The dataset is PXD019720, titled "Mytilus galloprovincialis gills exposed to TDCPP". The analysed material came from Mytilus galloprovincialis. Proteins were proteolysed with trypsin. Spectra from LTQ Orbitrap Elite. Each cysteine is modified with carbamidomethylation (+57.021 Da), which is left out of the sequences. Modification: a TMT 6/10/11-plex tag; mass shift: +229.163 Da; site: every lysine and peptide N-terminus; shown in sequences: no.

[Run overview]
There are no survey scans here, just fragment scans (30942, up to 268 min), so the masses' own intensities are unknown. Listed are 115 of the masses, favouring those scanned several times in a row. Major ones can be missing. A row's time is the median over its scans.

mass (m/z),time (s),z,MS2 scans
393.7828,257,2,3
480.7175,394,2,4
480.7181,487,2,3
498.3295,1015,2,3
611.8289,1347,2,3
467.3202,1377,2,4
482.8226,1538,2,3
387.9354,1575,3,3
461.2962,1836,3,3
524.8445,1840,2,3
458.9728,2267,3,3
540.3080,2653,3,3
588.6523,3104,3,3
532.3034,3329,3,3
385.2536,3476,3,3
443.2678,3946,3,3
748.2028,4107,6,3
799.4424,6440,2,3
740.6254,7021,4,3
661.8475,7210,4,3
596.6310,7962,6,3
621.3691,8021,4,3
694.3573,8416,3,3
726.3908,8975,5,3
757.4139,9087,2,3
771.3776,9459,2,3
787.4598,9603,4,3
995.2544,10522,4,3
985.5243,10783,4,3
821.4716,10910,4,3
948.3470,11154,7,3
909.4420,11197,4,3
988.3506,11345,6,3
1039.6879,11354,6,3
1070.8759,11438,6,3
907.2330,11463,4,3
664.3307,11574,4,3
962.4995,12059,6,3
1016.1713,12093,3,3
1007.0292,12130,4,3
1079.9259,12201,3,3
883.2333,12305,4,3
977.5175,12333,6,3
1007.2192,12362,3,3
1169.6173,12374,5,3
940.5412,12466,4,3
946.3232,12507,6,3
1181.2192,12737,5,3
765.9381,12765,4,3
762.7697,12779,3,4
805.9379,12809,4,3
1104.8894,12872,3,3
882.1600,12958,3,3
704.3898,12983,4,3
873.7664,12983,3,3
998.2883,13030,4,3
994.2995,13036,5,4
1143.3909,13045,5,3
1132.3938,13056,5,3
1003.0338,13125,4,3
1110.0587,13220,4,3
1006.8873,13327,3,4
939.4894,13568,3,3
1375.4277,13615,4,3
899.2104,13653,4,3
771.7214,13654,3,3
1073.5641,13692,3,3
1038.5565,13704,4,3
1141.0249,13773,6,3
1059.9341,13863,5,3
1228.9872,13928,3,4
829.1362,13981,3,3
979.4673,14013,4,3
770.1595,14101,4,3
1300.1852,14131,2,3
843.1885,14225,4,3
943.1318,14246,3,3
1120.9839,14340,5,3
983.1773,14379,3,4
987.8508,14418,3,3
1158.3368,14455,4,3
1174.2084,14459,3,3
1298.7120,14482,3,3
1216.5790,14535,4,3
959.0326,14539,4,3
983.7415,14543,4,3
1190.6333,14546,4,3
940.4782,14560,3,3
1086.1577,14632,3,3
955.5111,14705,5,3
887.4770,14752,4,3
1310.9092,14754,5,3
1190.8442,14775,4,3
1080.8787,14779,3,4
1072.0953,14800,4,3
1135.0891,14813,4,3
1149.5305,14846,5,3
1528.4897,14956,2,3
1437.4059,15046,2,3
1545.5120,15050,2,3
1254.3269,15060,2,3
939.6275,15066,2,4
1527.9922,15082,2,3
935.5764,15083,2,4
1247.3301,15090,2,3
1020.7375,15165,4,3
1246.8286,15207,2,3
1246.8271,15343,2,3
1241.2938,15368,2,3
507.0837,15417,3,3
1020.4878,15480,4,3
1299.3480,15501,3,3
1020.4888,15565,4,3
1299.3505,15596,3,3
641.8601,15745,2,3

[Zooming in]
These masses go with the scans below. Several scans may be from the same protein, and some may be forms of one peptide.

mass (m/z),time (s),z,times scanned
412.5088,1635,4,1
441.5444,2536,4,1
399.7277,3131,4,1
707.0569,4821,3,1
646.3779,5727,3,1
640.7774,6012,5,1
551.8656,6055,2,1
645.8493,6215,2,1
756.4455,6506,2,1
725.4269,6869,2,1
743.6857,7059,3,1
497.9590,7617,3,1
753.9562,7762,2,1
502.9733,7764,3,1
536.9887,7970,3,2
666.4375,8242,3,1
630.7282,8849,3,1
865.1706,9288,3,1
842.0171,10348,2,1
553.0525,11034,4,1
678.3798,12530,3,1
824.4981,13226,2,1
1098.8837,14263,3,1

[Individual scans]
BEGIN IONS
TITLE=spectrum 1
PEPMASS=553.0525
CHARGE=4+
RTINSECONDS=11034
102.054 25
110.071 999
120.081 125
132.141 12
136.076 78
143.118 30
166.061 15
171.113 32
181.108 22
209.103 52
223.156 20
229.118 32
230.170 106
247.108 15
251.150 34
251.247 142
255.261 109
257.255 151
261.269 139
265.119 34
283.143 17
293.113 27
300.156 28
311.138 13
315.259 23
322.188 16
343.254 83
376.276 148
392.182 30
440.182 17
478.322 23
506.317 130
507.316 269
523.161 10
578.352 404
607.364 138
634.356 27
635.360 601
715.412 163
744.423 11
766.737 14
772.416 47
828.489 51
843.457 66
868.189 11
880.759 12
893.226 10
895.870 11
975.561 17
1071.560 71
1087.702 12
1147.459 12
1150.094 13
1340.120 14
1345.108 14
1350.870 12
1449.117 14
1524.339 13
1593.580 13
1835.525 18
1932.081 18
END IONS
Peak identities: 110.071 Imm-H; 635.360 b(3); 578.352 y(3); 507.316 y(2); 715.412 y(4); 376.276 y(1); 607.364 a(3); 506.317 b(2); 120.081 Imm-F; 230.170 intact tag; 343.254 b(1); 136.076 Imm-Y; 1071.560 b(7); 843.457 b(5); 209.103 int HA; 828.489 y(5); 772.416 b(4); 251.150 int LH; 265.119 int YE-CO; 229.118 int VE; 171.113 int AV; 143.118 int AV-CO; 392.182 int VEY; 300.156 int AVE; 293.113 int YE; 102.054 Imm-E; 315.259 a(1); 478.322 a(2); 181.108 int HA-CO; 223.156 int LH-CO; 440.182 int EYF; 283.143 int YF-CO; 975.561 y(6); 322.188 int LHA; 311.138 int YF; 744.423 a(4)
Putative peptide: LYEHAVEYFLHAMK (high, 99%)
From: vesicle-fusing ATPase (MGAL_10B041428, A0A8B6GF72)

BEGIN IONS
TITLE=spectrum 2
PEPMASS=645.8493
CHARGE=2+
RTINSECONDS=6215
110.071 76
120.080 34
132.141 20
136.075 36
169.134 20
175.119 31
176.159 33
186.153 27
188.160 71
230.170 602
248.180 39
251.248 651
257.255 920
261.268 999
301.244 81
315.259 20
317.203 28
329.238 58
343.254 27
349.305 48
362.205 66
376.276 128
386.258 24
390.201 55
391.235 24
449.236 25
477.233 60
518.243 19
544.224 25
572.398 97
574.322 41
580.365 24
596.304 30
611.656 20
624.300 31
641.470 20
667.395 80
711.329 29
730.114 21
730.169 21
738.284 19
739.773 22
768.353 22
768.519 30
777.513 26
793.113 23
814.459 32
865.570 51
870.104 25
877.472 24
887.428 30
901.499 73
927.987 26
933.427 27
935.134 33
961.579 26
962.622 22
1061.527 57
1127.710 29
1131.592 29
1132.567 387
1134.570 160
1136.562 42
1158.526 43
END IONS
Peak identities: 230.170 intact tag; 376.276 y(1); 667.395 y(4); 901.499 y(6); 362.205 a(1); 477.233 b(2); 390.201 b(1); 120.080 Imm-F; 814.459 y(5); 624.300 b(3); 596.304 a(3); 711.329 b(4); 449.236 a(2); 580.365 y(3); 768.353 b(5)
Putative peptide: CSFSGFK (fairly high, 90%)
From: Putative C1q domain containing protein MgC1q4 (MgC1q4, F0V441)

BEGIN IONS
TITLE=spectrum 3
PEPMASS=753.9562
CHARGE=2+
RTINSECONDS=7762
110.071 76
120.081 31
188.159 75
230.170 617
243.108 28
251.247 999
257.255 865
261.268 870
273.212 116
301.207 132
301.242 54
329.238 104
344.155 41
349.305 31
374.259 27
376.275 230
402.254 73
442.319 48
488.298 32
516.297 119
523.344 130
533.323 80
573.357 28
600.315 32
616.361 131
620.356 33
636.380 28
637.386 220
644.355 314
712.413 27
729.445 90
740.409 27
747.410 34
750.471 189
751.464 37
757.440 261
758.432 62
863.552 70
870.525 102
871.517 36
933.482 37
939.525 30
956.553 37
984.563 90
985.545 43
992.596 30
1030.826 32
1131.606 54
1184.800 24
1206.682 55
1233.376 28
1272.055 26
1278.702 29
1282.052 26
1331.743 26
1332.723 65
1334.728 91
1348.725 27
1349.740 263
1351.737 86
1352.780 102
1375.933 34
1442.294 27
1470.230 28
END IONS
Peak identities: 230.170 intact tag; 644.355 b(4); 757.440 b(5); 376.275 y(1); 637.386 y(3); 750.471 y(4); 301.207 b(1); 616.361 a(4); 523.344 y(2); 516.297 b(3); 273.212 a(1); 870.525 b(6); 984.563 b(7); 729.445 a(5); 402.254 b(2); 863.552 y(5); 344.155 int TNQ; 620.356 y(3)-NH3; 488.298 a(3); 120.081 Imm-F; 374.259 a(2); 740.409 b(5)-NH3
Putative peptide: ATNQLLNFK (high, 99%)
From: Catalase (MGAL_10B022940, A0A8B6DVY1)

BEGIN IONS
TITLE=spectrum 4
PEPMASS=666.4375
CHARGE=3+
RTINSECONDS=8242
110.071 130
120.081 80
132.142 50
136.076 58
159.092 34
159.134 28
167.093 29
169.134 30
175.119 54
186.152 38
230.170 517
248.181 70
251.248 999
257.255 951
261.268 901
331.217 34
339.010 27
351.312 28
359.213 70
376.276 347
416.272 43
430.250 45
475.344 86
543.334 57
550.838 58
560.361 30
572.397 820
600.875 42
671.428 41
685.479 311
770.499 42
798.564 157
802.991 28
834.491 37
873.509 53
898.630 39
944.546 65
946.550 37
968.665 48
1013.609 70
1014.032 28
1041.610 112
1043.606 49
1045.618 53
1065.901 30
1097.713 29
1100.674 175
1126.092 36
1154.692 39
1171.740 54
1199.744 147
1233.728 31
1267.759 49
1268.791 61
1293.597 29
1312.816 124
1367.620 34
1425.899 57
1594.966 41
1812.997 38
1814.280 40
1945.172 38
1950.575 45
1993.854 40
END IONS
Peak identities: 572.397 y(3); 230.170 intact tag; 376.276 y(1); 685.479 y(4); 1100.674 b(6); 798.564 y(5); 1199.744 b(7); 1312.816 b(8); 475.344 y(2); 359.213 b(1); 550.838 b(6)^2; 543.334 b(3); 1425.899 b(9); 1171.740 a(7); 968.665 y(7); 430.250 b(2); 671.428 int ALKE; 331.217 a(1); 1097.713 y(8)
Putative peptide: EALKEAVILPVK (high, 99%)
From: vesicle-fusing ATPase (MGAL_10B041428, A0A8B6GF72)

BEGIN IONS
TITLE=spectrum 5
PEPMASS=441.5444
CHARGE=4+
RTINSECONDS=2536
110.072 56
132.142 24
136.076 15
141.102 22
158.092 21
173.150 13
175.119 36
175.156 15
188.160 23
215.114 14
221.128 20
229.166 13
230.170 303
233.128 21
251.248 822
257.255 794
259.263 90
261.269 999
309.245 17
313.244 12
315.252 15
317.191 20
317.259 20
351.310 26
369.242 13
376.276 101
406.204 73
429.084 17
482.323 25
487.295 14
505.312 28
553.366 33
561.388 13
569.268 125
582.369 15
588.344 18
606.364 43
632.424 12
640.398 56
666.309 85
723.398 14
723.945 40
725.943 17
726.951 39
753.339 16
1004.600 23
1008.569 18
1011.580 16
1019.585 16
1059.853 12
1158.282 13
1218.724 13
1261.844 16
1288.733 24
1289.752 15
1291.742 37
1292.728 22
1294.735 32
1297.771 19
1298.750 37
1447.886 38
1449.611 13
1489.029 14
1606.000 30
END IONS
Peak identities: 230.170 intact tag; 376.276 y(1); 606.364 y(3); 505.312 y(2); 482.323 y(4)^2; 588.344 y(3)-H2O
Putative peptide: KVNKTEK (medium, 75%)
From: Transducin beta-like protein 2 (MGAL_10B073815, A0A8B6FIK6), if the peptide is right

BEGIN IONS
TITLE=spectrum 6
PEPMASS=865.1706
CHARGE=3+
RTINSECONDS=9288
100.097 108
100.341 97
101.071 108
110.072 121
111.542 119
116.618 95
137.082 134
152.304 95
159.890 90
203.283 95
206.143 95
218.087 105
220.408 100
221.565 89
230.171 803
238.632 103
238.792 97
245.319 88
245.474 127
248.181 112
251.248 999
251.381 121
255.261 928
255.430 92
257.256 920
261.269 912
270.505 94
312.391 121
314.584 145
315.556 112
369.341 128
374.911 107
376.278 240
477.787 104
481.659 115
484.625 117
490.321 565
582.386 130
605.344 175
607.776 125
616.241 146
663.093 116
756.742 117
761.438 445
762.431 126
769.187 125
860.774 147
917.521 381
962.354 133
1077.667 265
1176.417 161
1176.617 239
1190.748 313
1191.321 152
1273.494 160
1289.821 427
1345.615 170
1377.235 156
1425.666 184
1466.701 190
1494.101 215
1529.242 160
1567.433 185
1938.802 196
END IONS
Peak identities: 230.171 intact tag; 490.321 y(2); 761.438 y(5); 1289.821 b(7); 917.521 y(7); 1190.748 b(6); 1077.667 b(5); 376.278 y(1); 1176.617 y(9); 605.344 y(3); 101.071 Imm-Q
Putative peptide: IKTEFLVQMQGVGVDNK (high, 99%)
From: vesicle-fusing ATPase (MGAL_10B041428, A0A8B6GF72)

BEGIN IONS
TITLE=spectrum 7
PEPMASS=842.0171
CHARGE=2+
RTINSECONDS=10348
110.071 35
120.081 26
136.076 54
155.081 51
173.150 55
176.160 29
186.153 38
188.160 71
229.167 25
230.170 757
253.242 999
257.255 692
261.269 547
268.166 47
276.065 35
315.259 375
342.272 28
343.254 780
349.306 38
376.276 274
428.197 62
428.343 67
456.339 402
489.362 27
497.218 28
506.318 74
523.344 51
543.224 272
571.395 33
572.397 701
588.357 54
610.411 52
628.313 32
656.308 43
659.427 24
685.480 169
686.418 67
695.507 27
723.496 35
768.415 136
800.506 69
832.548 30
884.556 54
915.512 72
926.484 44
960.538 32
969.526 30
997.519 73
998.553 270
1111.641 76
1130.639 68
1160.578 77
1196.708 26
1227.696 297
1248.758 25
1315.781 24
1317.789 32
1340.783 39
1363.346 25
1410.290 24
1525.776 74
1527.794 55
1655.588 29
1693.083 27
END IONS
Peak identities: 343.254 b(1); 230.170 intact tag; 572.397 y(3); 456.339 b(2); 315.259 a(1); 1227.696 y(9); 376.276 y(1); 543.224 int PGICD; 998.553 b(7); 685.480 y(4); 1111.641 b(8); 800.506 y(5); 1130.639 y(8); 428.343 a(2); 428.197 int PGIC; 610.411 b(4); 155.081 int PG; 268.166 int IPG; 656.308 int PGICDI; 1340.783 y(10); 276.065 int CD; 723.496 b(5); 960.538 y(6)
Putative peptide: LIPGICDIPVK (high, 99%)
From: Metalloendopeptidase (MGAL_10B021822, A0A8B6HP21)

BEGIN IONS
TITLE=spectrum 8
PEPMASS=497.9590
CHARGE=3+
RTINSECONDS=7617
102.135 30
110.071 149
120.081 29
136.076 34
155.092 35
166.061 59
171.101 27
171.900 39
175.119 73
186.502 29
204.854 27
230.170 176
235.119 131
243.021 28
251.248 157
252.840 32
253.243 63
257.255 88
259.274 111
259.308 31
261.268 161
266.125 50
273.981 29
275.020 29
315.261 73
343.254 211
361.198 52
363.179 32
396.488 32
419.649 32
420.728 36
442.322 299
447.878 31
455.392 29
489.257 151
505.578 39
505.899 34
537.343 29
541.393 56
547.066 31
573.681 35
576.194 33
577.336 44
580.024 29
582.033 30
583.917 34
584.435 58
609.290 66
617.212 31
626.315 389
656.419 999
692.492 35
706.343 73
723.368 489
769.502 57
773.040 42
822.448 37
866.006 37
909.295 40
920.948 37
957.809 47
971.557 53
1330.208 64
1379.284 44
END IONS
Peak identities: 656.419 b(4); 723.368 y(5); 626.315 y(4); 442.322 b(2); 343.254 b(1); 230.170 intact tag; 489.257 y(3); 110.071 Imm-H; 235.119 int PH; 175.119 y(1); 706.343 y(5)-NH3; 315.261 a(1); 609.290 y(4)-NH3; 769.502 b(5); 541.393 b(3); 361.198 y(2); 266.125 int HQ; 363.179 int PHQ
Putative peptide: IVVDIPHQWR (high, 99%)
From: CARD domain-containing protein (MGAL_10B002051, A0A8B6DYR1)

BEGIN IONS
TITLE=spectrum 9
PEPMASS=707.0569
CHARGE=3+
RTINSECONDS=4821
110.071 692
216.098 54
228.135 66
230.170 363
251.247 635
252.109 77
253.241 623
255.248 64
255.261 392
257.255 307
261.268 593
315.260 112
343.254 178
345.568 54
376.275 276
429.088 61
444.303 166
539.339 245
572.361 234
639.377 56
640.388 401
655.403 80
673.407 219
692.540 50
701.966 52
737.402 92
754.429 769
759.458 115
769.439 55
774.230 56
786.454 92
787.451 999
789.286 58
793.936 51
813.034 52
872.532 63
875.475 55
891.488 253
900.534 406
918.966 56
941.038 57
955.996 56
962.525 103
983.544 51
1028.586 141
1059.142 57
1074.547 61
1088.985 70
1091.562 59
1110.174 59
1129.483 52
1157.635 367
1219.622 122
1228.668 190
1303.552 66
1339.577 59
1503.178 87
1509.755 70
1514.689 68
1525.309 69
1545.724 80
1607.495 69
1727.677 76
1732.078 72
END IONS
Peak identities: 787.451 b(5); 754.429 y(4); 110.071 Imm-H; 900.534 b(6); 640.388 y(3); 1157.635 b(8); 230.170 intact tag; 376.275 y(1); 891.488 y(5); 539.339 y(2); 572.361 b(3); 673.407 b(4); 1228.668 b(9); 343.254 b(1); 444.303 b(2); 1028.586 b(7); 1219.622 y(8); 759.458 a(5); 315.260 a(1); 962.525 y(6); 737.402 y(4)-NH3; 655.403 b(4)-H2O; 252.109 int HN; 228.135 int NI; 1074.547 y(7)-NH3; 1091.562 y(7); 769.439 b(5)-H2O; 216.098 int TN
Putative peptide: ITQTNIQEAHNTYK (high, 99%)
From: Uncharacterized protein (AM593_03328, A0A3L5TSG4)

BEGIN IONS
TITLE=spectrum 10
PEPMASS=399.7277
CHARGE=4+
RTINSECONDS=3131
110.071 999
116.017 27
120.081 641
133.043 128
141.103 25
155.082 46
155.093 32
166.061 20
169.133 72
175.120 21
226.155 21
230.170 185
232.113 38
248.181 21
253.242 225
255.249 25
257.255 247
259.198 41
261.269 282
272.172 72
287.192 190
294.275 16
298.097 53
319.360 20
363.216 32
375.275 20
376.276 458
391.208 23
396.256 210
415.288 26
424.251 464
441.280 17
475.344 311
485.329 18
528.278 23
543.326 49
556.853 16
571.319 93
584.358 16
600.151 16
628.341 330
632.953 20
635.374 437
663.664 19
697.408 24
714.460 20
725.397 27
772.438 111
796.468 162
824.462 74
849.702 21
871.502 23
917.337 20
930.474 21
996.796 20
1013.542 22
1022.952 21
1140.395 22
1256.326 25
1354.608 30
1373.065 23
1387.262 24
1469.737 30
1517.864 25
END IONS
Peak identities: 110.071 Imm-H; 120.081 Imm-F; 424.251 b(2); 376.276 y(1); 635.374 y(3); 628.341 b(4); 475.344 y(2); 396.256 a(2); 287.192 b(1); 230.170 intact tag; 796.468 a(6); 133.043 Imm-C(cam); 772.438 y(4); 571.319 b(3); 824.462 b(6); 298.097 int HC; 543.326 a(3); 155.082 int GP; 259.198 a(1); 725.397 b(5); 871.502 y(5); 391.208 int GPVH
Putative peptide: GHFGPVHCVK (high, 99%)
From: Serine-threonine kinase receptor-associated protein (MGAL_10B036126, A0A8B6CJ13)

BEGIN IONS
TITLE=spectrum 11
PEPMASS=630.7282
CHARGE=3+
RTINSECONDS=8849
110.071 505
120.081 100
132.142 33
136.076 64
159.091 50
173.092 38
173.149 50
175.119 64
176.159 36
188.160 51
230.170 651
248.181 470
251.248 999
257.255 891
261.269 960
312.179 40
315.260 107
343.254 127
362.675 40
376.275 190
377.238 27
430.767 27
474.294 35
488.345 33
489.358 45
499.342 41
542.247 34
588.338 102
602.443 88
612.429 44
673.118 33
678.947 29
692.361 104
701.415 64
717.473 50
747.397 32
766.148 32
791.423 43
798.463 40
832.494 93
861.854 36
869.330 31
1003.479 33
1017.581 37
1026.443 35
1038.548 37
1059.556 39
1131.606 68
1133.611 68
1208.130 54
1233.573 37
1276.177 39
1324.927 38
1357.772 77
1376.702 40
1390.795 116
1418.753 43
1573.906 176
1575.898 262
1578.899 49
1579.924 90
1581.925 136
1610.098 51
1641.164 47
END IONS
Peak identities: 230.170 intact tag; 376.275 y(1); 343.254 b(1); 315.260 a(1); 588.338 b(3); 832.494 y(5); 602.443 y(3); 701.415 b(4); 717.473 y(4); 489.358 y(2); 474.294 b(2)
Putative peptide: IMNIKDDLIK (fairly high, 90%)
From: Smoothelin (MGAL_10B010372, A0A8B6CU42)

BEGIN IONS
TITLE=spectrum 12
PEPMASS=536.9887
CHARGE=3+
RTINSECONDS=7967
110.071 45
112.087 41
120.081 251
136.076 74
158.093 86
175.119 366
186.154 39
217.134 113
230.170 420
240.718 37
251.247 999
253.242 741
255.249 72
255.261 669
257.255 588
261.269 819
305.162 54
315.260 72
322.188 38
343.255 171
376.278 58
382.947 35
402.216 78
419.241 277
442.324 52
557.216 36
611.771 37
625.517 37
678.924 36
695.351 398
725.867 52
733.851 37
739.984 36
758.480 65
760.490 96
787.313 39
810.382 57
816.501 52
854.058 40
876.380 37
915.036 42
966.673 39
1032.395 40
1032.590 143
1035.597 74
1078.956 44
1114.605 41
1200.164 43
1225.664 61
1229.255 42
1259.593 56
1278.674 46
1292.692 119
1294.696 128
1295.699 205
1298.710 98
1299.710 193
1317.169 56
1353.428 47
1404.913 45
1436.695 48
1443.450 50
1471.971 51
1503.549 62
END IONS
Peak identities: 230.170 intact tag; 695.351 y(5); 175.119 y(1); 419.241 y(3); 120.081 Imm-F; 343.255 b(1); 158.093 y(1)-NH3; 402.216 y(3)-NH3; 315.260 a(1); 810.382 y(6); 305.162 y(2)-NH3; 442.324 b(2); 112.087 Imm-R-NH3; 322.188 y(2)
Putative peptide: LVKDFEPFR (high, 99%)
From: Dynein heavy chain, axonemal (MGAL_10B021049, A0A8B6GFB5)

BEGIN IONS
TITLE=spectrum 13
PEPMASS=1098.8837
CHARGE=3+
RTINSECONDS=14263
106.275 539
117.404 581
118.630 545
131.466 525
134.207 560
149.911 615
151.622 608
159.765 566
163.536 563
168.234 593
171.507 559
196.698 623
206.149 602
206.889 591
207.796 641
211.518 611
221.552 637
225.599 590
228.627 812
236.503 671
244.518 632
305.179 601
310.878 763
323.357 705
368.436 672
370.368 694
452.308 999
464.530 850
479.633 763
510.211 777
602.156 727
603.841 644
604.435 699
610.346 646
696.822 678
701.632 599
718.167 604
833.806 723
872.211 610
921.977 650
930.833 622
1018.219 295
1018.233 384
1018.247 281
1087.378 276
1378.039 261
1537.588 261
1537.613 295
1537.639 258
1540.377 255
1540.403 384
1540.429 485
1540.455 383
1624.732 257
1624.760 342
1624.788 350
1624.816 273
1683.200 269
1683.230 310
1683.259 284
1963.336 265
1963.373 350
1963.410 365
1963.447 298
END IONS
Peak identities: none made
Putative peptide: no peptide assigned

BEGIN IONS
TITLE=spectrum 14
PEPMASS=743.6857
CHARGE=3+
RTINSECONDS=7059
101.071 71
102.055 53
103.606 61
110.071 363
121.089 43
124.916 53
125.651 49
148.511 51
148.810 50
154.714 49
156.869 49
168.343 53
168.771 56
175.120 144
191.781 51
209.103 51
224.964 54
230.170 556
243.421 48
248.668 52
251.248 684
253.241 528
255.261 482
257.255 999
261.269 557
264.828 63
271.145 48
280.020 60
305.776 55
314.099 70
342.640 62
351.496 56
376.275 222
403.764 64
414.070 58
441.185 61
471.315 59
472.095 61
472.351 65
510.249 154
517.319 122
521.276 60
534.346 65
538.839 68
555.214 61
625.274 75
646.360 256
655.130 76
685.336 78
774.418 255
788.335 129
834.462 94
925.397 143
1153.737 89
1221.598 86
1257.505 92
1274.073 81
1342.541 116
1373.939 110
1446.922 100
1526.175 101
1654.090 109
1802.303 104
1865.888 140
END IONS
Peak identities: 230.170 intact tag; 110.071 Imm-H; 646.360 b(4); 774.418 b(5); 510.249 y(4); 175.120 y(1); 925.397 y(7); 788.335 y(6); 517.319 b(3); 1342.541 y(11); 625.274 y(5); 101.071 Imm-Q; 102.055 Imm-E
Putative peptide: LSSEQLSSQDHYDFGMR (high, 99%)
From: Dynein heavy chain, axonemal (MGAL_10B021049, A0A8B6GFB5)

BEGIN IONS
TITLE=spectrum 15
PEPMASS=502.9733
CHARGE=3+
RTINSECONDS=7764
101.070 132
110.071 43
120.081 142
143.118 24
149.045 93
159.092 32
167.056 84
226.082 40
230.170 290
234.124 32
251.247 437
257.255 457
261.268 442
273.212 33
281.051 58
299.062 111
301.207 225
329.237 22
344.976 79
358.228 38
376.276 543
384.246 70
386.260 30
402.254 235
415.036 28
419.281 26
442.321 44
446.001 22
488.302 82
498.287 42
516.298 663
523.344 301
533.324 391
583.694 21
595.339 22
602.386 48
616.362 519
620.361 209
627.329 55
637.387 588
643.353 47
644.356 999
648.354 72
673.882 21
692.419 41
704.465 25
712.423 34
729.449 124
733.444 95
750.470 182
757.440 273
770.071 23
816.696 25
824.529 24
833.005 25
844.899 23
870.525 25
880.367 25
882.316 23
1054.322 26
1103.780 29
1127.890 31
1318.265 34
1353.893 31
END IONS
The same neutral mass as scan 3, at another charge and at about the same time. Recurring here: that scan's b(3), b(4), b(5), b(6), y(1), y(2), y(3) and y(4).
Peak identities: 644.356 b(4); 516.298 b(3); 637.387 y(3); 376.276 y(1); 616.362 a(4); 523.344 y(2); 230.170 intact tag; 757.440 b(5); 402.254 b(2); 301.207 b(1); 620.361 y(3)-NH3; 750.470 y(4); 120.081 Imm-F; 101.070 Imm-Q; 729.449 a(5); 733.444 y(4)-NH3; 488.302 a(3); 384.246 b(2)-H2O; 627.329 b(4)-NH3; 498.287 b(3)-H2O; 273.212 a(1); 870.525 b(6); 595.339 y(8)-NH3^2
Putative peptide: ATNQLLNFK (high, 99%)
From: Catalase (MGAL_10B022940, A0A8B6DVY1)

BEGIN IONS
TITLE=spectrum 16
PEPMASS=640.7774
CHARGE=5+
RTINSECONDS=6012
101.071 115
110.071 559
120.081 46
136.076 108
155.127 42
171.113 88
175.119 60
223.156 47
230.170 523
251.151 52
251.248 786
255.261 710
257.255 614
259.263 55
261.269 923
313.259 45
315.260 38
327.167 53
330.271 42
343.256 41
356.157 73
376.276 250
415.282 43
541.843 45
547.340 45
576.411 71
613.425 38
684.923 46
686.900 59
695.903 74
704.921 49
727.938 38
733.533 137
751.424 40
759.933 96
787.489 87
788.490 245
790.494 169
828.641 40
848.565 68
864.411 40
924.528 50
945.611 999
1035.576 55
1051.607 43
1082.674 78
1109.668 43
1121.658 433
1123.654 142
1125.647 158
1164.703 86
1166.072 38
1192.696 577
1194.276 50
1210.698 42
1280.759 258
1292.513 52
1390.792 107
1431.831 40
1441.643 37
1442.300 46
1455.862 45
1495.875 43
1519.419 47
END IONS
Peak identities: 945.611 y(4); 1192.696 b(6); 110.071 Imm-H; 230.170 intact tag; 1121.658 b(5); 376.276 y(1); 733.533 y(2); 101.071 Imm-Q; 136.076 Imm-Y; 1390.792 b(8); 759.933 b(9)^2; 1164.703 a(6); 1082.674 y(5); 695.903 b(8)^2; 848.565 y(3); 686.900 b(8)-H2O^2; 327.167 int PTQ; 541.843 y(5)^2; 415.282 b(3)^2; 343.256 b(1); 751.424 b(9)-NH3^2; 315.260 a(1); 727.938 y(9)^2
Putative peptide: IKEYEAPTQINSTALHPDKK (high, 99%)
From: Serine-threonine kinase receptor-associated protein (MGAL_10B036126, A0A8B6CJ13)

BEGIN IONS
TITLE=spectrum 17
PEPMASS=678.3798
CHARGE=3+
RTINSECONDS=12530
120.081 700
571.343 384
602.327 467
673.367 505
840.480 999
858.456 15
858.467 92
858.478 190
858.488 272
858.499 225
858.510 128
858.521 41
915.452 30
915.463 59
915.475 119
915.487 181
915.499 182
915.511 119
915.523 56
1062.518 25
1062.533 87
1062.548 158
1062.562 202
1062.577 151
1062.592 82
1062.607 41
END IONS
Peak identities: 840.480 b(6)-H2O; 120.081 Imm-F; 673.367 y(6); 602.327 y(5); 571.343 b(3); 858.488 b(6); 1062.562 y(9); 915.487 y(8)
Putative peptide: NVQSLSIFELAAELNR (fairly high, 90%)
From: Dihydrolipoamide acetyltransferase component of pyruvate dehydrogenase complex (MGAL_10B015372, A0A8B6H9P5)

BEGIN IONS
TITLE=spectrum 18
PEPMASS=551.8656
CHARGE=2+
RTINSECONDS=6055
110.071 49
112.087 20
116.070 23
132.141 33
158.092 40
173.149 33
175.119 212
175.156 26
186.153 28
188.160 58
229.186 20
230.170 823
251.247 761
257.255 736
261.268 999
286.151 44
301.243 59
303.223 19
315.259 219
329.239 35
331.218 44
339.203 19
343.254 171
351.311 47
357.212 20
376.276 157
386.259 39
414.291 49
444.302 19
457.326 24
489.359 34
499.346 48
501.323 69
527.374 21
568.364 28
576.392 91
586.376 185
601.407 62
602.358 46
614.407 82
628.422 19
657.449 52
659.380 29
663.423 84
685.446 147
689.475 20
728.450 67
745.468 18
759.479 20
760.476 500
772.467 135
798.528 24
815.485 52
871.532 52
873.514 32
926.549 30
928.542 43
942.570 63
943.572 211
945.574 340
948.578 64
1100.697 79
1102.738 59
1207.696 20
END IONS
Peak identities: none made
Putative peptide: no reliable match

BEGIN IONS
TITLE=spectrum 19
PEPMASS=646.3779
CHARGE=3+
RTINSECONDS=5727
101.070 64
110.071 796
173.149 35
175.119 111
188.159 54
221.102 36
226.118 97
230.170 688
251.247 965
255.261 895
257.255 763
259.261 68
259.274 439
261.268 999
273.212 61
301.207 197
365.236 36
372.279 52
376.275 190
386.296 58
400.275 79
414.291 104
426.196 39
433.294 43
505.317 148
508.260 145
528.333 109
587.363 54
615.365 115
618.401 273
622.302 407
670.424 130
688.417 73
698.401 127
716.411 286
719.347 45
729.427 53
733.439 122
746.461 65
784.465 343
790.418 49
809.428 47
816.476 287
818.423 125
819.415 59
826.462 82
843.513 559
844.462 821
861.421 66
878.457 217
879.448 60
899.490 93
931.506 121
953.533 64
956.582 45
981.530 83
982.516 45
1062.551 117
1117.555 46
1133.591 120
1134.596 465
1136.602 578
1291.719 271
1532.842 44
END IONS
Peak identities: 110.071 Imm-H; 230.170 intact tag; 843.513 y(5); 716.411 b(5); 618.401 y(3); 376.275 y(1); 505.317 y(2); 698.401 b(5)-H2O; 615.365 b(4); 528.333 b(3); 981.530 b(7); 826.462 b(6)-H2O; 400.275 b(2); 688.417 a(5); 746.461 y(4); 101.070 Imm-Q; 953.533 a(7); 729.427 y(4)-NH3; 372.279 a(2)
Putative peptide: GIQSTQHIPQLEK (high, 99%)
From: Dynein heavy chain, axonemal (MGAL_10B021049, A0A8B6GFB5)

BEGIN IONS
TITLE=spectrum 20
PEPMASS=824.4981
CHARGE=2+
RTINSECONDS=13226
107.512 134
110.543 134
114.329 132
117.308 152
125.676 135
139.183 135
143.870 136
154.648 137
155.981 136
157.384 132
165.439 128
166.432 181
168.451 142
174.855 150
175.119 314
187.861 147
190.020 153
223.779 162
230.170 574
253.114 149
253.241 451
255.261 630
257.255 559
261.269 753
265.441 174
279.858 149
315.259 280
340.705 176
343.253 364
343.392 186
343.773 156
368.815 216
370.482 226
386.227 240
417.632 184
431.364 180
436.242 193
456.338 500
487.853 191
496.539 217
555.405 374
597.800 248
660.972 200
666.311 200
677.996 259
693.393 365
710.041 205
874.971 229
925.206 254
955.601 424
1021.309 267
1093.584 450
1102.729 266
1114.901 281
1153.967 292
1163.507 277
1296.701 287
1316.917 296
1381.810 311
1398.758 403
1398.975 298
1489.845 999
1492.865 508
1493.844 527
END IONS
Peak identities: 230.170 intact tag; 456.338 b(2); 1093.584 y(9); 955.601 b(7); 555.405 b(3); 693.393 y(5); 343.253 b(1); 175.119 y(1); 315.259 a(1)
Putative peptide: LLVALTDLELYR (fairly high, 90%)
From: UNC-45/Cro1/She4 central domain-containing protein (MGAL_10B026981, A0A8B6ECI2)

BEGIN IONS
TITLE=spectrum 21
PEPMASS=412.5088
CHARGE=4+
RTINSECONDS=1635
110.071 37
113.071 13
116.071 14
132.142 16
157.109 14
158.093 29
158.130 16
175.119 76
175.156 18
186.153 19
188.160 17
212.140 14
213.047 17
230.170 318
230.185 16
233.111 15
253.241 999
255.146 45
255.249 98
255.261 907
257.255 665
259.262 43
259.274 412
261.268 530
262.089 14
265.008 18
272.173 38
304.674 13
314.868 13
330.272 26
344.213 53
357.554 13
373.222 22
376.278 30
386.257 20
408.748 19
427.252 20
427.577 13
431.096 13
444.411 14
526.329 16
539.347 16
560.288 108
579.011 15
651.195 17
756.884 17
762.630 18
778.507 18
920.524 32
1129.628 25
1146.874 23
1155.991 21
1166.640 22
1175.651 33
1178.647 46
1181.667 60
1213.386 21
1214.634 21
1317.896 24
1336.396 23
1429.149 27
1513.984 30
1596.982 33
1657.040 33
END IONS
Peak identities: 230.170 intact tag; 560.288 b(3); 175.119 y(1); 344.213 b(1); 255.146 y(2)-NH3; 272.173 y(2); 158.093 y(1)-NH3; 373.222 y(3); 427.252 b(2)-H2O; 157.109 y(1)-H2O
Putative peptide: NTDKKTPR (fairly high, 85%)
From: Dynein light intermediate chain, axonemal (MGAL_10B056931, A0A8B6HSL7)

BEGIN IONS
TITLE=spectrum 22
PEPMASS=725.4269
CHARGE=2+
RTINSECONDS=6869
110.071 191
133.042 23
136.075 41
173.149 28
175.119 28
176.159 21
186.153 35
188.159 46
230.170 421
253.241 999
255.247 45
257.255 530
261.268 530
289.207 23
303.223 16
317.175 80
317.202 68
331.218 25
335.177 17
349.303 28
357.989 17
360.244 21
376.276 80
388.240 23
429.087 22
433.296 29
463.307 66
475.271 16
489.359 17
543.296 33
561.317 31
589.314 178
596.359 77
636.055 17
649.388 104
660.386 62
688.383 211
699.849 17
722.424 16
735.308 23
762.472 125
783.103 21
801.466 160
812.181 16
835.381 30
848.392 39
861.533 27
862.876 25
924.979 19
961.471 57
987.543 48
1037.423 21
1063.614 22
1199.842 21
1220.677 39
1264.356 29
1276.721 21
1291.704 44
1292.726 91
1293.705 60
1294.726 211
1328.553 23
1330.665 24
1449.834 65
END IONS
Peak identities: 230.170 intact tag; 688.383 b(5); 589.314 b(4); 801.466 b(6); 762.472 y(4); 649.388 y(3); 376.276 y(1); 317.202 b(1); 463.307 y(2); 660.386 a(5); 987.543 b(7); 561.317 a(4); 861.533 y(5); 289.207 a(1); 388.240 b(2); 360.244 a(2); 475.271 b(3)
Putative peptide: SASNVLWSK (high, 99%)
From: Metalloendopeptidase (MGAL_10B021822, A0A8B6HP21)

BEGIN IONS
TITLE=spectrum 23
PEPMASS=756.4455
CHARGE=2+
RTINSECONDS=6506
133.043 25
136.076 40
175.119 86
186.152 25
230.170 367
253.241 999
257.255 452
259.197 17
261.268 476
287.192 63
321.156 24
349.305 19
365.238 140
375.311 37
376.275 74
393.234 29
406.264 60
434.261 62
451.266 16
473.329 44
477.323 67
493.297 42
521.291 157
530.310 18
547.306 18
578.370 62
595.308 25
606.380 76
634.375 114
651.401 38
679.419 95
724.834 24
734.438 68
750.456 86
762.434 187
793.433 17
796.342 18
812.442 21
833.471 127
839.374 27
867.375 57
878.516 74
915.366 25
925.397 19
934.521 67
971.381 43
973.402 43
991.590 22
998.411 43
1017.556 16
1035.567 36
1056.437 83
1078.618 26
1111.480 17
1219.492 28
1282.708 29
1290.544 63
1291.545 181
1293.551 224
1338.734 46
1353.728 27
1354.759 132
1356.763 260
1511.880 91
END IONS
Peak identities: 230.170 intact tag; 762.434 b(5); 521.291 b(3); 833.471 b(6); 634.375 b(4); 679.419 y(4); 1511.880 precursor; 750.456 y(5); 606.380 a(4); 878.516 y(6); 376.275 y(1); 734.438 a(5); 477.323 y(2); 934.521 b(7); 287.192 b(1); 434.261 b(2); 578.370 y(3); 406.264 a(2); 493.297 a(3); 1035.567 b(8); 991.590 y(7); 259.197 a(1); 1017.556 b(8)-H2O
Putative peptide: GFSLQATTTK (high, 99%)
From: Metalloendopeptidase (MGAL_10B021822, A0A8B6HP21)

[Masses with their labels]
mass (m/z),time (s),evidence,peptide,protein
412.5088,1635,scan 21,NTDKKTPR,"Dynein light intermediate chain, axonemal (A0A8B6HSL7)"
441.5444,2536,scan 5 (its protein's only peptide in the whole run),KVNKTEK (uncertain),"Transducin beta-like protein 2 (A0A8B6FIK6), if the peptide is right (rests on one peptide)"
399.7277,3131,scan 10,GHFGPVHCVK,Serine-threonine kinase receptor-associated protein (A0A8B6CJ13)
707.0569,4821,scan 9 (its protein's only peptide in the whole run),ITQTNIQEAHNTYK,Uncharacterized protein (A0A3L5TSG4) (rests on one peptide)
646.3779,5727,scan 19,GIQSTQHIPQLEK,"Dynein heavy chain, axonemal (A0A8B6GFB5)"
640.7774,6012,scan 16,IKEYEAPTQINSTALHPDKK,Serine-threonine kinase receptor-associated protein (A0A8B6CJ13)
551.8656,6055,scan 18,unlabelled,-
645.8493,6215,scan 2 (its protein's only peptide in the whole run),CSFSGFK,MgC1q4 (rests on one peptide)
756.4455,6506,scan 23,GFSLQATTTK,Metalloendopeptidase (A0A8B6HP21)
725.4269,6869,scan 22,SASNVLWSK,Metalloendopeptidase (A0A8B6HP21)
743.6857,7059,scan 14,LSSEQLSSQDHYDFGMR,"Dynein heavy chain, axonemal (A0A8B6GFB5)"
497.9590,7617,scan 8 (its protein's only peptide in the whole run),IVVDIPHQWR,CARD domain-containing protein (A0A8B6DYR1) (rests on one peptide)
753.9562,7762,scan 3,ATNQLLNFK,Catalase (A0A8B6DVY1)
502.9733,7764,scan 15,ATNQLLNFK,Catalase (A0A8B6DVY1)
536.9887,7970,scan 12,LVKDFEPFR,"Dynein heavy chain, axonemal (A0A8B6GFB5)"
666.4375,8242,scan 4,EALKEAVILPVK,vesicle-fusing ATPase (A0A8B6GF72)
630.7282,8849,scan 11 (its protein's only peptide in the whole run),IMNIKDDLIK,Smoothelin (A0A8B6CU42) (rests on one peptide)
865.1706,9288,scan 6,IKTEFLVQMQGVGVDNK,vesicle-fusing ATPase (A0A8B6GF72)
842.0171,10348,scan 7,LIPGICDIPVK,Metalloendopeptidase (A0A8B6HP21)
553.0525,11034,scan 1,LYEHAVEYFLHAMK,vesicle-fusing ATPase (A0A8B6GF72)
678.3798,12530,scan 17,NVQSLSIFELAAELNR,Dihydrolipoamide acetyltransferase component of pyruvate dehydrogenase complex (A0A8B6H9P5)
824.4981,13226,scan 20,LLVALTDLELYR,UNC-45/Cro1/She4 central domain-containing protein (A0A8B6ECI2)
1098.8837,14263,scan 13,unlabelled,-

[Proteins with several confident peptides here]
- Scans 1, 4 and 6: 3 peptides of vesicle-fusing ATPase (MGAL_10B041428, A0A8B6GF72). These scans cover residues 46-59, 160-171 and 270-286 of its 460 residues.
- Scans 7, 22 and 23: 3 peptides of Metalloendopeptidase (MGAL_10B021822, A0A8B6HP21). These scans cover residues 497-506, 642-650 and 694-704 of its 1432 residues.
- Scans 10 and 16: 2 peptides of Serine-threonine kinase receptor-associated protein (MGAL_10B036126, A0A8B6CJ13). These scans cover residues 237-256 and 283-292 of its 344 residues.
- Scans 12, 14 and 19: 3 peptides of Dynein heavy chain, axonemal (MGAL_10B021049, A0A8B6GFB5). These scans cover residues 635-647, 961-969 and 1684-1700 of its 3088 residues.